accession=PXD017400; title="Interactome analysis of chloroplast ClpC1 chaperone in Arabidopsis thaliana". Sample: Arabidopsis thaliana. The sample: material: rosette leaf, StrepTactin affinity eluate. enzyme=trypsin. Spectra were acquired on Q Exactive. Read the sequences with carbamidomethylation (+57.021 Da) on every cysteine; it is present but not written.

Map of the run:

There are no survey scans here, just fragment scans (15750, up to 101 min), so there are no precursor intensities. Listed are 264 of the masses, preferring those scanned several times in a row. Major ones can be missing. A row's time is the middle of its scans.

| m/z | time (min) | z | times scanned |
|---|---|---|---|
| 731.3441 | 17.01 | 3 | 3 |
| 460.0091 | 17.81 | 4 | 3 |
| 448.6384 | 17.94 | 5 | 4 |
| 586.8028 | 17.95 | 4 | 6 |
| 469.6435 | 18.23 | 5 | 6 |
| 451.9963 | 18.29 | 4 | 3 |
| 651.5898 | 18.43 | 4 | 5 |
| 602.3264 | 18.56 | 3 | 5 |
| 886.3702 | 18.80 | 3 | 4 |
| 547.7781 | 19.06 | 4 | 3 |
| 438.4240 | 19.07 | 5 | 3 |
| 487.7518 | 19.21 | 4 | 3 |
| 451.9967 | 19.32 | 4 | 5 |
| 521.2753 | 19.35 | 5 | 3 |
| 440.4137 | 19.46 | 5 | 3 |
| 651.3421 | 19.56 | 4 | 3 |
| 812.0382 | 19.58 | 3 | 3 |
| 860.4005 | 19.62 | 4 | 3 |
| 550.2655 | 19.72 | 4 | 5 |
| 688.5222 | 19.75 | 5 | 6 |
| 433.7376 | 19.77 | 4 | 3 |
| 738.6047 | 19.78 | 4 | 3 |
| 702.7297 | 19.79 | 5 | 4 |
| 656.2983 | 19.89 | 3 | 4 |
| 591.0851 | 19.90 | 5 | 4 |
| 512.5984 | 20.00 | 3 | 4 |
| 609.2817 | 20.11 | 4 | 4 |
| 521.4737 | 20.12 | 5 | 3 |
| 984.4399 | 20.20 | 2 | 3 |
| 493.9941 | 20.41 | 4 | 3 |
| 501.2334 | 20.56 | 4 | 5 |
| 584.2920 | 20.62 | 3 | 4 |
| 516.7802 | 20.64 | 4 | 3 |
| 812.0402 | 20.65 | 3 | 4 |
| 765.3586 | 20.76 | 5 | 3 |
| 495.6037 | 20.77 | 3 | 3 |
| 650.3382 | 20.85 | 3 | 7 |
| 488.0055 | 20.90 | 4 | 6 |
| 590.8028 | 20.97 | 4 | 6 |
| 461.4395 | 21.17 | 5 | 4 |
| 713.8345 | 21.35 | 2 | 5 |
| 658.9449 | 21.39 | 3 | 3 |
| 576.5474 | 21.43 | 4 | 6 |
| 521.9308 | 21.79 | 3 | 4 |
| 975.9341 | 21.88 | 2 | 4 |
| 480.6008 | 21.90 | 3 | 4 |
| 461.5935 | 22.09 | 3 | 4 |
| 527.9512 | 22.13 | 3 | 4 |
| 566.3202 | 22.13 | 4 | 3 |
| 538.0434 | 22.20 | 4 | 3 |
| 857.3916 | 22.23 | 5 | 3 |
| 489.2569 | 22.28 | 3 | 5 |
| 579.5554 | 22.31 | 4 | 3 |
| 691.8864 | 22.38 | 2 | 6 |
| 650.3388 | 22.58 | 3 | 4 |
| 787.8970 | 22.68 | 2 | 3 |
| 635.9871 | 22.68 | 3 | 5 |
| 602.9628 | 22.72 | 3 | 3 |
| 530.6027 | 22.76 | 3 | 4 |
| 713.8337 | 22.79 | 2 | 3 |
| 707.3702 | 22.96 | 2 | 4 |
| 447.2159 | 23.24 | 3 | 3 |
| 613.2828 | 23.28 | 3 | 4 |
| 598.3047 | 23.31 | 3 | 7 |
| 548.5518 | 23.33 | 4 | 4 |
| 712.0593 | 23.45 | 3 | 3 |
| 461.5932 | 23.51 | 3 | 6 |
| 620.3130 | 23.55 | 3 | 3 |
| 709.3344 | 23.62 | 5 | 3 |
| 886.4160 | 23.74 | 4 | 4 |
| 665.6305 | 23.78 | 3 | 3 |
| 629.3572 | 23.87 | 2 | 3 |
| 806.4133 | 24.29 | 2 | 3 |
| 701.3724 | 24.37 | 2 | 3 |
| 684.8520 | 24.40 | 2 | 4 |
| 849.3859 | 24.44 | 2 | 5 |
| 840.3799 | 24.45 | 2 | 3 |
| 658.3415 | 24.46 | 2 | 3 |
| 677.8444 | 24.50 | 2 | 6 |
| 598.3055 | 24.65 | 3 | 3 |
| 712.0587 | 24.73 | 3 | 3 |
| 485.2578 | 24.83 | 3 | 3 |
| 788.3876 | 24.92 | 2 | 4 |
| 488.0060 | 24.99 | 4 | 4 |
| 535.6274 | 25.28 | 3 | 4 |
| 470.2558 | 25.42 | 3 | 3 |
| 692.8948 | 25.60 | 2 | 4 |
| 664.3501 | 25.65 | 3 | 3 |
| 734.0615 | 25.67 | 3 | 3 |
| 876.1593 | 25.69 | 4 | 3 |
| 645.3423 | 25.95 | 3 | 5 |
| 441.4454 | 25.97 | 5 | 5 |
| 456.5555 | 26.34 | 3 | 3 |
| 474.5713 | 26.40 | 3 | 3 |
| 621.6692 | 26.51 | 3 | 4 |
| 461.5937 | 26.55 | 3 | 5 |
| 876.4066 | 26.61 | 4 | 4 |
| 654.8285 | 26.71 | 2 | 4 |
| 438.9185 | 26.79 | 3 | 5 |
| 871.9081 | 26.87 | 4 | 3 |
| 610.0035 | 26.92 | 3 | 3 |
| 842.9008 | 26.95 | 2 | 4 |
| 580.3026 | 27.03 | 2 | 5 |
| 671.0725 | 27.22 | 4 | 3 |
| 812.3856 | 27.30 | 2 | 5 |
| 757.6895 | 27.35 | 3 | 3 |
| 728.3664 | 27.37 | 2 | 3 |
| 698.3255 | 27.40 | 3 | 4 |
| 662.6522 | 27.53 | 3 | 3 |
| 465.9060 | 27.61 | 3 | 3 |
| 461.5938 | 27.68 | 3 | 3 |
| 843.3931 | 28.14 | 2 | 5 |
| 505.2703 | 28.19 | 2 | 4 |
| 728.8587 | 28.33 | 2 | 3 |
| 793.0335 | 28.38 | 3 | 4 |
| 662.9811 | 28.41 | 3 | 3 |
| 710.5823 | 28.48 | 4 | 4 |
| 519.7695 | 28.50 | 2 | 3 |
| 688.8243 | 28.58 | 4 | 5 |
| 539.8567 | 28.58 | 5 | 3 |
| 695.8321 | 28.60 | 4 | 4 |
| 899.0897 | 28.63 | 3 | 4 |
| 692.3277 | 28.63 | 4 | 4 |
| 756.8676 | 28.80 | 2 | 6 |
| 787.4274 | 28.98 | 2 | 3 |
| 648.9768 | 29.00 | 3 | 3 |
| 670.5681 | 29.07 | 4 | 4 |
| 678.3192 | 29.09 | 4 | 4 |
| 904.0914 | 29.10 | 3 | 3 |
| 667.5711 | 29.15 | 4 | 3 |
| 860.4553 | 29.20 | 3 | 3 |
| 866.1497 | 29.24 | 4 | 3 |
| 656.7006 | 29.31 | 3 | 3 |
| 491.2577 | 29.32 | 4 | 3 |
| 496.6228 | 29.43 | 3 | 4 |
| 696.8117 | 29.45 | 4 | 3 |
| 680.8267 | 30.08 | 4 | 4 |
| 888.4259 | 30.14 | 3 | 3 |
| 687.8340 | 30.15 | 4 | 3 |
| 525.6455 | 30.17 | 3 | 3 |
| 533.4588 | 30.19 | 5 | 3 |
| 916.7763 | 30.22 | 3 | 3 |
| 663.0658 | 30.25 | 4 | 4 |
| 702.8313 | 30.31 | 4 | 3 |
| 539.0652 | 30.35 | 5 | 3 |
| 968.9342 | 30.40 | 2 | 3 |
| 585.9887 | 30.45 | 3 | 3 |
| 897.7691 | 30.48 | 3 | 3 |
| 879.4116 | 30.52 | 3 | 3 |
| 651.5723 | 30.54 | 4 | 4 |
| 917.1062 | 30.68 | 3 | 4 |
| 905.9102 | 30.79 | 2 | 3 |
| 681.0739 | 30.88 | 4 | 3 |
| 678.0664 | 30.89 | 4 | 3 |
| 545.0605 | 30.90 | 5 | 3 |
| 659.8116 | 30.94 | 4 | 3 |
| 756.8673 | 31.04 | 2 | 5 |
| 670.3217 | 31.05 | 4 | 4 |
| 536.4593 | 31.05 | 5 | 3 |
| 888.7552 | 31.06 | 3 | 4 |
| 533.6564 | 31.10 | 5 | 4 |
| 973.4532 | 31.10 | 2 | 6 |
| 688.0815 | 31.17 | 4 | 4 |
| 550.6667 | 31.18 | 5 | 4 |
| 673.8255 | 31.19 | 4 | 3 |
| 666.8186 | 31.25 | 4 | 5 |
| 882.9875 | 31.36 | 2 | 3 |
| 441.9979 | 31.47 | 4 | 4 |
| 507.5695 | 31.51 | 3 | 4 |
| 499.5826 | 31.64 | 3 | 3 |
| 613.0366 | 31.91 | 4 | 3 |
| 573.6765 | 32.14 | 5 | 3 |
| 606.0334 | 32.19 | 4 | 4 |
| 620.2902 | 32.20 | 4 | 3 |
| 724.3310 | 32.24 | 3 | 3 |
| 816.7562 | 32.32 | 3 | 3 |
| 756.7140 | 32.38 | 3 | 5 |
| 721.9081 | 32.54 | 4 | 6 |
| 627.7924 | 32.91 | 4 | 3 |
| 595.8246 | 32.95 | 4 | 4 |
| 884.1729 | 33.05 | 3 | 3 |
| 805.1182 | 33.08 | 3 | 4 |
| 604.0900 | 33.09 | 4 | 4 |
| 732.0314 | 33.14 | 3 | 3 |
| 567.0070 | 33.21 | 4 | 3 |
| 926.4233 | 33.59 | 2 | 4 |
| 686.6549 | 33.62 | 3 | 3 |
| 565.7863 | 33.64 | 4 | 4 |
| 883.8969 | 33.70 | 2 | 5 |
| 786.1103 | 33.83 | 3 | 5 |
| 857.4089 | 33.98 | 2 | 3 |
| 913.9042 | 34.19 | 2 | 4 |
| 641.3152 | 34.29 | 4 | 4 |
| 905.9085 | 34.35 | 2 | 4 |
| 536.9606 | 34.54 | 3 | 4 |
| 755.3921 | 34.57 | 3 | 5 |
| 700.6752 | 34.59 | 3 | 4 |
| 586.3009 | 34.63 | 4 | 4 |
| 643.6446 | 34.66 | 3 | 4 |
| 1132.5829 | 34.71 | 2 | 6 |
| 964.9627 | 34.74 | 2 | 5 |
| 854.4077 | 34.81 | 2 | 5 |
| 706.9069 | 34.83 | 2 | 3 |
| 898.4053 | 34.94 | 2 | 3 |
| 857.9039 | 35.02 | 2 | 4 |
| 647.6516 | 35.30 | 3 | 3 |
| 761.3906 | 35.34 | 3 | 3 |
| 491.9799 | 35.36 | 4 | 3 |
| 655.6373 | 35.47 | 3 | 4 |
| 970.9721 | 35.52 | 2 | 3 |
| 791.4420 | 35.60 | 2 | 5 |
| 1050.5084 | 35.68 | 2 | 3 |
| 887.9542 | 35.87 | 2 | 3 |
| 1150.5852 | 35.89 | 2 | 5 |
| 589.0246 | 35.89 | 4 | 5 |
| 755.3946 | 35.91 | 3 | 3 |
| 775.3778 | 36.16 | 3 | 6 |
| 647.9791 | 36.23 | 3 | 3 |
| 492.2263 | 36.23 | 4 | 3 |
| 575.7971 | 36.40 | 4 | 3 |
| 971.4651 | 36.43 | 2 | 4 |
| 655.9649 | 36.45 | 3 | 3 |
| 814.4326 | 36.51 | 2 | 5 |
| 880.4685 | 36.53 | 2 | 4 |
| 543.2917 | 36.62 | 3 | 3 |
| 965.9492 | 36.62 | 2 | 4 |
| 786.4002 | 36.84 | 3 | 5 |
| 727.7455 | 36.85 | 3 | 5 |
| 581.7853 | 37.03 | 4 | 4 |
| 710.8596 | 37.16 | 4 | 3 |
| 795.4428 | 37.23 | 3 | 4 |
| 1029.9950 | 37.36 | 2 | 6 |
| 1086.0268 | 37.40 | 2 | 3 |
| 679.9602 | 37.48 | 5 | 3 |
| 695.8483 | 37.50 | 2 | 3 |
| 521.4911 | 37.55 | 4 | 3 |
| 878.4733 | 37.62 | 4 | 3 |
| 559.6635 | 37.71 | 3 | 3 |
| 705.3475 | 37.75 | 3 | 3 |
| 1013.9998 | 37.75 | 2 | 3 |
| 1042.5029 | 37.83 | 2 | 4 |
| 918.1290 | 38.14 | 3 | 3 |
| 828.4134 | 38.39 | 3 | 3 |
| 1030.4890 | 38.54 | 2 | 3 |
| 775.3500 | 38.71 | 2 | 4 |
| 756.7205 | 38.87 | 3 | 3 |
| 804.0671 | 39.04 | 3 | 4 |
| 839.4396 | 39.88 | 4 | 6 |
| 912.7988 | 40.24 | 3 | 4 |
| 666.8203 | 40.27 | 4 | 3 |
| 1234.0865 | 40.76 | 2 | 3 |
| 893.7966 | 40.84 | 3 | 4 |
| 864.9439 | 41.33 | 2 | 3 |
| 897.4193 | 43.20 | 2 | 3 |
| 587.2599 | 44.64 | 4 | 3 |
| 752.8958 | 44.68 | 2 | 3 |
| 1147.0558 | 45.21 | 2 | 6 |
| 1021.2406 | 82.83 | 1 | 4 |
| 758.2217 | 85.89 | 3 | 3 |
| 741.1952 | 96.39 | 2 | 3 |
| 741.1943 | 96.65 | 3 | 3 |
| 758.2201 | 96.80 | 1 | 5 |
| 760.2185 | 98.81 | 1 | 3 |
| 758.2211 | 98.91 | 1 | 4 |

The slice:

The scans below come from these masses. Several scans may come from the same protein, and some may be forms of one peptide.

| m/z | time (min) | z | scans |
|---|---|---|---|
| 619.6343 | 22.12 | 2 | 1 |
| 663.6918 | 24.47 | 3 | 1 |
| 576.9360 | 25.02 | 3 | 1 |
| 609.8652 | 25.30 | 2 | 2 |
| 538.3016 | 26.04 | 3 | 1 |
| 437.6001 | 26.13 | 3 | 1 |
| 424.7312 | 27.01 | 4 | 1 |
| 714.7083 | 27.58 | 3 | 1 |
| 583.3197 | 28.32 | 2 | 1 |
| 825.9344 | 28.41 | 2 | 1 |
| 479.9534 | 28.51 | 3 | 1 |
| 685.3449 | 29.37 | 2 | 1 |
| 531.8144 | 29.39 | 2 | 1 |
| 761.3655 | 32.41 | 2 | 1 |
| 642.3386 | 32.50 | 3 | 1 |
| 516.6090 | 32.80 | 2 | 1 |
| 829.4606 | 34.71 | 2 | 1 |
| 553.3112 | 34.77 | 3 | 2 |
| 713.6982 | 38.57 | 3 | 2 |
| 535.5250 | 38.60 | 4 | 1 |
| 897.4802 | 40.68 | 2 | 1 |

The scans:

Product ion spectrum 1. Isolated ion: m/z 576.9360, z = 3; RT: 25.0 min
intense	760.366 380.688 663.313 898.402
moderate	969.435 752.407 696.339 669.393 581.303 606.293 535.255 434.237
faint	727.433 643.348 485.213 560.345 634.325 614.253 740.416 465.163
Likeliest peptide: KSFAFDSDAPGAGMAEK (0.99)
Source protein: Magnesium-chelatase subunit ChlH, chloroplastic (CHLH, Q9FNB0)
Matched peaks: [(535.255, "y5"), (606.293, "y6 +A"), (663.313, "y7 +G"), (760.366, "y8 +P"), (380.688, "y8++"), (434.237, "b4"), (581.303, "b5 +F"), (696.339, "b6 +D"), (898.402, "b8 +SD"), (969.435, "b9 +A"), (485.213, "b9++"), (465.163, "int. FDSD")]

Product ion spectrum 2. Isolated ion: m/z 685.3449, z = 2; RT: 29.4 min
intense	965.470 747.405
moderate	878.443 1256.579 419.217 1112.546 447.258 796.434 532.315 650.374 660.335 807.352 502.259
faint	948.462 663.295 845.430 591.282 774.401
Likeliest peptide: LGSFSMSQLGQSK (0.99)
Source protein: Magnesium-chelatase subunit ChlH, chloroplastic (CHLH, Q9FNB0)
Matched peaks: [(419.217, "y4"), (532.315, "y5 +L"), (747.405, "y7 +SQ"), (878.443, "y8 +M"), (965.470, "y9 +S"), (1112.546, "y10 +F"), (1256.579, "y12 +GS"), (948.462, "y9-NH3"), (591.282, "y11-H2O++")]

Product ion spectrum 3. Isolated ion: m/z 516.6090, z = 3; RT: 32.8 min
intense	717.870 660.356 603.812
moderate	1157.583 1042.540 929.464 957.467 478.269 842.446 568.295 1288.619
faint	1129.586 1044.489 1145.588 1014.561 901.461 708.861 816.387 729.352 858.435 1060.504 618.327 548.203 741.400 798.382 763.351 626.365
Likeliest peptide: LDLAGRDLTDSLMK (0.80); alternatively LDLAGRDLTDALM[Oxidation]K (0.15)
Different peptides fit this precursor.
Source protein: Actin-7 (ACT7, P53492), if the peptide is right
Matched peaks, taking the likeliest candidate: [(478.269, "y4"), (568.295, "y10++"), (603.812, "y11++ +A"), (660.356, "y12++ +L"), (717.870, "y13++ +D"), (626.365, "b6"), (1157.583, "b11"), (708.861, "y13-H2O++"), (1129.586, "a11")]

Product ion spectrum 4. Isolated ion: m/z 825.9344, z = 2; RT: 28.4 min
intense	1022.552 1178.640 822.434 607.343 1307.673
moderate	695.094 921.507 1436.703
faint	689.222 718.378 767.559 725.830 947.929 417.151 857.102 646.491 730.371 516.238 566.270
Likeliest peptide: ITEEGVTVSQPYSLK (0.99)
Source protein: Proteasome subunit beta type-4 (PBG1, Q7DLR9)
Matched peaks: [(607.343, "y5"), (822.434, "y7 +SQ"), (921.507, "y8 +V"), (1022.552, "y9 +T"), (1178.640, "y11 +GV"), (1307.673, "y12 +E"), (1436.703, "y13 +E"), (730.371, "b7"), (718.378, "y6-NH3")]

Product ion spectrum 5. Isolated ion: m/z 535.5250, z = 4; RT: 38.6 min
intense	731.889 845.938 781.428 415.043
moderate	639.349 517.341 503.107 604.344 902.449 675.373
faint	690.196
Likeliest peptide: TFAEEVNAAFRDAAEKELK (0.90)
Source protein: Glyceraldehyde-3-phosphate dehydrogenase GAPA2, chloroplastic (GAPA2, Q9LPW0)
Matched peaks: [(517.341, "y4"), (639.349, "y11++"), (731.889, "y13++ +NA"), (781.428, "y14++ +V"), (845.938, "y15++ +E")]

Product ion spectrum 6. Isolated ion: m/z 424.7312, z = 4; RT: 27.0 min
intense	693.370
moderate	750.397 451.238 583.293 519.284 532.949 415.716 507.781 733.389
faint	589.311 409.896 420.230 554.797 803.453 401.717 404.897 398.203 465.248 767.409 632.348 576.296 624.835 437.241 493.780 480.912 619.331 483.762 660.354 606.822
Likeliest peptide: VPNPDRIHAIYAAMK (0.90)
Source protein: Carbamoyl phosphate synthase arginine-specific large chain, chloroplastic (CARB, Q42601)
Matched peaks: [(420.230, "y4"), (583.293, "y5 +Y"), (767.409, "y7 +AI"), (693.370, "y12++"), (750.397, "y13++ +N"), (532.949, "y14+++ +P"), (465.248, "b8++"), (619.331, "int. PDRIH")]

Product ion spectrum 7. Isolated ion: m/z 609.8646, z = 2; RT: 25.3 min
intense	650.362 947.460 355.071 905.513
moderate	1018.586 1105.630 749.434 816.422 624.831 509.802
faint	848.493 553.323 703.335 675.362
Likeliest peptide: ISLGVVPSYKR (0.99)
Source protein: Carbamoyl phosphate synthase arginine-specific large chain, chloroplastic (CARB, Q42601)
Matched peaks: [(650.362, "y5"), (749.434, "y6 +V"), (848.493, "y7 +V"), (905.513, "y8 +G"), (1018.586, "y9 +L"), (509.802, "y9++"), (1105.630, "y10 +S"), (553.323, "y10++")]

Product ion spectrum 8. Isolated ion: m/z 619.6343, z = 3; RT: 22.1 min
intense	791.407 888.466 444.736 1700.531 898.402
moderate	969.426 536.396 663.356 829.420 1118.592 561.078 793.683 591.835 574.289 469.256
Compared with scan 1, this peptide measures about 128.09 Da heavier. Recurring here: scan 1's b8 and b9. Moved by the same mass, divided by the ion's charge: scan 1's y5 to 663.356 (y6 here), y7 to 791.407 (y8 here), y8 to 888.466 (y9 here), y8++ to 444.736 (y9++ here).
Likeliest peptide: KSFAFDSDAPGAGMAEKK (0.60)
Source protein: Magnesium-chelatase subunit ChlH, chloroplastic (CHLH, Q9FNB0), if the peptide is right
Matched peaks: [(663.356, "y6"), (791.407, "y8 +GA"), (888.466, "y9 +P"), (444.736, "y9++"), (898.402, "b8"), (969.426, "b9 +A")]

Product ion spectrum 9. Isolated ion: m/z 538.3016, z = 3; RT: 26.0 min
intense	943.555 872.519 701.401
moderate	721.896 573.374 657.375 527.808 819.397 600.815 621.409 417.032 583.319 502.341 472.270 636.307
Likeliest peptide: AVELEQAGLEAVQKK (0.90)
Source protein: Putative WEB family protein At1g65010, chloroplastic (At1g65010, F4I8B9)
Matched peaks: [(573.374, "y5"), (872.519, "y8 +GLE"), (943.555, "y9 +A"), (657.375, "y12++ +LEQ"), (721.896, "y13++ +E")]

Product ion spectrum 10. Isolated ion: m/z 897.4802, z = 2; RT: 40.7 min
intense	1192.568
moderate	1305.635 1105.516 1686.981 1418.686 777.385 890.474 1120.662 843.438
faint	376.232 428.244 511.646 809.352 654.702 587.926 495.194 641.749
Likeliest peptide: VLYLLSFDTANEPVGR (0.90)
Source protein: Uncharacterized protein (C24_LOCUS7997, A0A5S9WZ03)
Matched peaks: [(843.438, "y8"), (1105.516, "y10 +FD"), (1192.568, "y11 +S"), (1305.635, "y12 +L")]

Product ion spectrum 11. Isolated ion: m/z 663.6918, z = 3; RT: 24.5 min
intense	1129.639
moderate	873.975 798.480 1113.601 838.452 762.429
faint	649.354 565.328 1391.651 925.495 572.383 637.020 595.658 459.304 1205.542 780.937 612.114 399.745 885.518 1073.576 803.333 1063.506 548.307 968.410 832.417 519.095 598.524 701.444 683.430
Likeliest peptide: ELADTTTKPFSPEIVGKR (0.99)
Source protein: Carbamoyl phosphate synthase arginine-specific large chain, chloroplastic (CARB, Q42601)
Matched peaks: [(459.304, "y4"), (572.383, "y5 +I"), (798.480, "y7 +PE"), (399.745, "y7++"), (885.518, "y8 +S"), (1129.639, "y10 +PF"), (565.328, "y10++"), (780.937, "y14++"), (838.452, "y15++ +D"), (873.975, "y16++ +A"), (683.430, "y6-H2O")]

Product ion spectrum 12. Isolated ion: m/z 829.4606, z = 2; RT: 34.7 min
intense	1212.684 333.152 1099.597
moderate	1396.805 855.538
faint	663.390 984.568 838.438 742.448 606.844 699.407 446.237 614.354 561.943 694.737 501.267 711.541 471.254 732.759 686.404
Likeliest peptide: FNAILDELKIEQPK (0.99)
Source protein: Carbamoyl phosphate synthase arginine-specific large chain, chloroplastic (CARB, Q42601)
Matched peaks: [(501.267, "y4"), (614.354, "y5 +I"), (742.448, "y6 +K"), (855.538, "y7 +L"), (984.568, "y8 +E"), (1099.597, "y9 +D"), (1212.684, "y10 +L"), (606.844, "y10++"), (663.390, "y11++ +I"), (1396.805, "y12 +A"), (333.152, "b3 +FNA"), (446.237, "b4 +I")]

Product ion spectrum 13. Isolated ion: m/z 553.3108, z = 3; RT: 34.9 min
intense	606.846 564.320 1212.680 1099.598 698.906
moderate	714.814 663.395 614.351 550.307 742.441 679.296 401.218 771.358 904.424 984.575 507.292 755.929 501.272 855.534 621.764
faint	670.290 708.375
The same neutral mass as scan 12, in a different charge state and at about the same time. Recurring here: that scan's y5, y6, y7, y8, y9, y10, y10++ and y11++.
Likeliest peptide: FNAILDELKIEQPK (0.99)
Source protein: Carbamoyl phosphate synthase arginine-specific large chain, chloroplastic (CARB, Q42601)
Matched peaks: [(501.272, "y4"), (614.351, "y5 +I"), (742.441, "y6 +K"), (855.534, "y7 +L"), (984.575, "y8 +E"), (1099.598, "y9 +D"), (550.307, "y9++"), (1212.680, "y10 +L"), (606.846, "y10++"), (663.395, "y11++ +I"), (698.906, "y12++ +A"), (755.929, "y13++ +N")]

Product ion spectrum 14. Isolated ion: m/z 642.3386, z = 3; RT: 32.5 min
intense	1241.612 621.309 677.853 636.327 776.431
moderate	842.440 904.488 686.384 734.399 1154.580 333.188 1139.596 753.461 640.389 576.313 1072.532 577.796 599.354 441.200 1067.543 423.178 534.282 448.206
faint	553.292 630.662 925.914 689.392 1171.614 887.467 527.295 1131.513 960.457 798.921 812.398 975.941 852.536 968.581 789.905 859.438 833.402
Likeliest peptide: QLSELISSYQSLKDTGR (0.99)
Source protein: Magnesium-chelatase subunit ChlH, chloroplastic (CHLH, Q9FNB0)
Matched peaks: [(333.188, "y3 +TGR"), (576.313, "y5 +KD"), (689.392, "y6 +L"), (776.431, "y7 +S"), (904.488, "y8 +Q"), (1067.543, "y9 +Y"), (534.282, "y9++"), (1154.580, "y10 +S"), (577.796, "y10++"), (1241.612, "y11 +S"), (621.309, "y11++"), (677.853, "y12++ +I"), (734.399, "y13++ +L"), (798.921, "y14++ +E"), (842.440, "y15++ +S"), (887.467, "y8-NH3"), (789.905, "y14-H2O++"), (441.200, "b4-NH3"), (553.292, "b5-H2O"), (636.327, "precursor-H2O+++")]

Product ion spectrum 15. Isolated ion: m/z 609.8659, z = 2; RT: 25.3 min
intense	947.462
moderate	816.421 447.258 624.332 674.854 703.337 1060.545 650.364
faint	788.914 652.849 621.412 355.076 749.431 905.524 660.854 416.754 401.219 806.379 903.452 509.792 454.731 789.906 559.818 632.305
Same precursor as scan 7 and at about the same time. Shared peaks include that scan's y5, y6 and y8.
Likeliest peptide: ISLGVVPSYKR (0.90)
Source protein: Carbamoyl phosphate synthase arginine-specific large chain, chloroplastic (CARB, Q42601)
Matched peaks: [(650.364, "y5"), (749.431, "y6 +V"), (905.524, "y8 +GV")]

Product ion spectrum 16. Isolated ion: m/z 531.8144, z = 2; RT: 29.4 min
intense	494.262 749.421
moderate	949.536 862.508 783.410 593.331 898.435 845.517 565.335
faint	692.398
Compared with scan 7, the neutral mass is about 156.10 Da lighter. Shifted by that mass: that scan's y5 to 494.262 (y4 here), y6 to 593.331 (y5 here), y7 to 692.398 (y6 here), y8 to 749.421 (y7 here), y10 to 949.536 (y9 here).
Likeliest peptide: ISLGVVPSYK (0.99)
Source protein: Carbamoyl phosphate synthase arginine-specific large chain, chloroplastic (CARB, Q42601)
Matched peaks: [(494.262, "y4"), (593.331, "y5 +V"), (692.398, "y6 +V"), (749.421, "y7 +G"), (862.508, "y8 +L"), (949.536, "y9 +S")]

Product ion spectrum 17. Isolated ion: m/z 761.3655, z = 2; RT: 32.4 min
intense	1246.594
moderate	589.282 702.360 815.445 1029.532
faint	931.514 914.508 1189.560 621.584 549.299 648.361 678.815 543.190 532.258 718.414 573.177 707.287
Likeliest peptide: FQGCDVILGPEMR (0.99)
Source protein: Carbamoyl phosphate synthase arginine-specific large chain, chloroplastic (CARB, Q42601)
Matched peaks: [(532.258, "y4"), (589.282, "y5 +G"), (702.360, "y6 +L"), (815.445, "y7 +I"), (914.508, "y8 +V"), (1029.532, "y9 +D"), (1189.560, "y10 +C"), (1246.594, "y11 +G"), (707.287, "b6"), (678.815, "y12-H2O++")]

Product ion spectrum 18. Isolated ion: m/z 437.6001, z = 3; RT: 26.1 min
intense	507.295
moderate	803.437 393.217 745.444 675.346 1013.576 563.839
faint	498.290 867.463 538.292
Likeliest peptide: LALPIKHYLDK (0.99)
Source protein: Carbamoyl phosphate synthase arginine-specific large chain, chloroplastic (CARB, Q42601)
Matched peaks: [(538.292, "y4"), (675.346, "y5 +H"), (803.437, "y6 +K"), (1013.576, "y8 +PI"), (507.295, "y8++"), (563.839, "y9++ +L"), (393.217, "y6-H2O++"), (498.290, "y8-H2O++")]

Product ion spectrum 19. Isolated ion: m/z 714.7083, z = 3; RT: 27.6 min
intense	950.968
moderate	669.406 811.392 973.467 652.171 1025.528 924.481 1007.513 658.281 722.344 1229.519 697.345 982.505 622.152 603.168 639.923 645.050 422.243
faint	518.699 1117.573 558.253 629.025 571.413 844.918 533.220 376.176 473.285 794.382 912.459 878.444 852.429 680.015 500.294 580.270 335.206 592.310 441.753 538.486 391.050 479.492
Likeliest peptide: KIFDIEKDQTLNSSTFQK (0.90)
Source protein: 4-alpha-glucanotransferase DPE2 (DPE2, Q8RXD9)
Matched peaks: [(422.243, "y3 +FQK"), (697.345, "y6 +SST"), (811.392, "y7 +N"), (924.481, "y8 +L"), (1025.528, "y9 +T"), (950.968, "y16++"), (1007.513, "y17++ +I"), (1117.573, "b9"), (592.310, "y5-H2O"), (794.382, "y7-NH3"), (852.429, "b15-NH3++")]

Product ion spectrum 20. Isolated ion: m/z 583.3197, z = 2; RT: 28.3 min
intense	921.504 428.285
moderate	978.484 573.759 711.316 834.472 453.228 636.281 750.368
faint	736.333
Likeliest peptide: MISGSYVPALK (0.90)
Source protein: Magnesium-chelatase subunit ChlH, chloroplastic (CHLH, Q9FNB0)
Matched peaks: [(428.285, "y4"), (834.472, "y8"), (921.504, "y9 +S")]

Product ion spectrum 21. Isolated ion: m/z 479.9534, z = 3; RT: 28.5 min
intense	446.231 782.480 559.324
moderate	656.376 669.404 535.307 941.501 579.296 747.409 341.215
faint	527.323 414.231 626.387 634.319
Likeliest peptide: GVVLKGDLPIGVDR (0.90)
Source protein: 4-alpha-glucanotransferase DPE2 (DPE2, Q8RXD9)
Matched peaks: [(559.324, "y5"), (656.376, "y6 +P"), (941.501, "y9 +GDL"), (535.307, "y10++ +K"), (669.404, "b7"), (782.480, "b8 +L")]

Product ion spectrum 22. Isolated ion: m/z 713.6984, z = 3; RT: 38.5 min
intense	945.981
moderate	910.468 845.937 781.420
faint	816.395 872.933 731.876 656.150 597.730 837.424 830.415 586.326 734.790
The same neutral mass as scan 5, at another charge and at about the same time. The peaks in common include scan 5's y13++, y14++ and y15++.
Likeliest peptide: TFAEEVNAAFRDAAEKELK (0.90)
Source protein: Glyceraldehyde-3-phosphate dehydrogenase GAPA2, chloroplastic (GAPA2, Q9LPW0)
Matched peaks: [(731.876, "y13++"), (781.420, "y14++ +V"), (845.937, "y15++ +E"), (910.468, "y16++ +E"), (945.981, "y17++ +A"), (837.424, "y15-NH3++")]

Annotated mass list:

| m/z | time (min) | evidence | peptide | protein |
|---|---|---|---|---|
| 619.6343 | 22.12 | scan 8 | KSFAFDSDAPGAGMAEKK (uncertain) | CHLH, if the peptide is right |
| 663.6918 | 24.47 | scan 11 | ELADTTTKPFSPEIVGKR | CARB |
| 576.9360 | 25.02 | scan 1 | KSFAFDSDAPGAGMAEK | CHLH |
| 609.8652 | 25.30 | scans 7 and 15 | ISLGVVPSYKR | CARB |
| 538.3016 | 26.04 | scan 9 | AVELEQAGLEAVQKK | At1g65010 |
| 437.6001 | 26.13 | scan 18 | LALPIKHYLDK | CARB |
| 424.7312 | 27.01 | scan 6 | VPNPDRIHAIYAAMK | CARB |
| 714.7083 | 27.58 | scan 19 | KIFDIEKDQTLNSSTFQK | DPE2 |
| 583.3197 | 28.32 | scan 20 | MISGSYVPALK | CHLH |
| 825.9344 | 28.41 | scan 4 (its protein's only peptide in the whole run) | ITEEGVTVSQPYSLK | PBG1 (rests on one peptide) |
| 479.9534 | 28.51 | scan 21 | GVVLKGDLPIGVDR | DPE2 |
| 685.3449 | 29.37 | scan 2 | LGSFSMSQLGQSK | CHLH |
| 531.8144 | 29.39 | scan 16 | ISLGVVPSYK | CARB |
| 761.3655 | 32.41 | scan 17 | FQGCDVILGPEMR | CARB |
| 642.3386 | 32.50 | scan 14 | QLSELISSYQSLKDTGR | CHLH |
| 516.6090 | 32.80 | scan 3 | LDLAGRDLTDSLMK (uncertain) | ACT7, if the peptide is right |
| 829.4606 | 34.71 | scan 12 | FNAILDELKIEQPK | CARB |
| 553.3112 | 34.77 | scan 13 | FNAILDELKIEQPK | CARB |
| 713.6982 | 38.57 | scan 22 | TFAEEVNAAFRDAAEKELK | GAPA2 |
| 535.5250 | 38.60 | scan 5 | TFAEEVNAAFRDAAEKELK | GAPA2 |
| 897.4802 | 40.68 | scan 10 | VLYLLSFDTANEPVGR | Uncharacterized protein (A0A5S9WZ03) |

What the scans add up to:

- Scans 1, 2, 14 and 20: 4 peptides of Magnesium-chelatase subunit ChlH, chloroplastic (CHLH, Q9FNB0). These scans cover residues 181-193, 260-270, 738-754 and 1177-1193 of its 1381 residues. Scan 8 may belong here too.
- Scans 6, 7, 11, 12, 13, 15, 16, 17 and 18: 7 peptides of Carbamoyl phosphate synthase arginine-specific large chain, chloroplastic (CARB, Q42601). These scans cover residues 78-95, 521-535, 609-619, 740-750, 781-794 and 1005-1017 of its 1187 residues.
- Scans 19 and 21: 2 peptides of 4-alpha-glucanotransferase DPE2 (DPE2, Q8RXD9). These scans cover residues 386-403 and 483-496 of its 955 residues.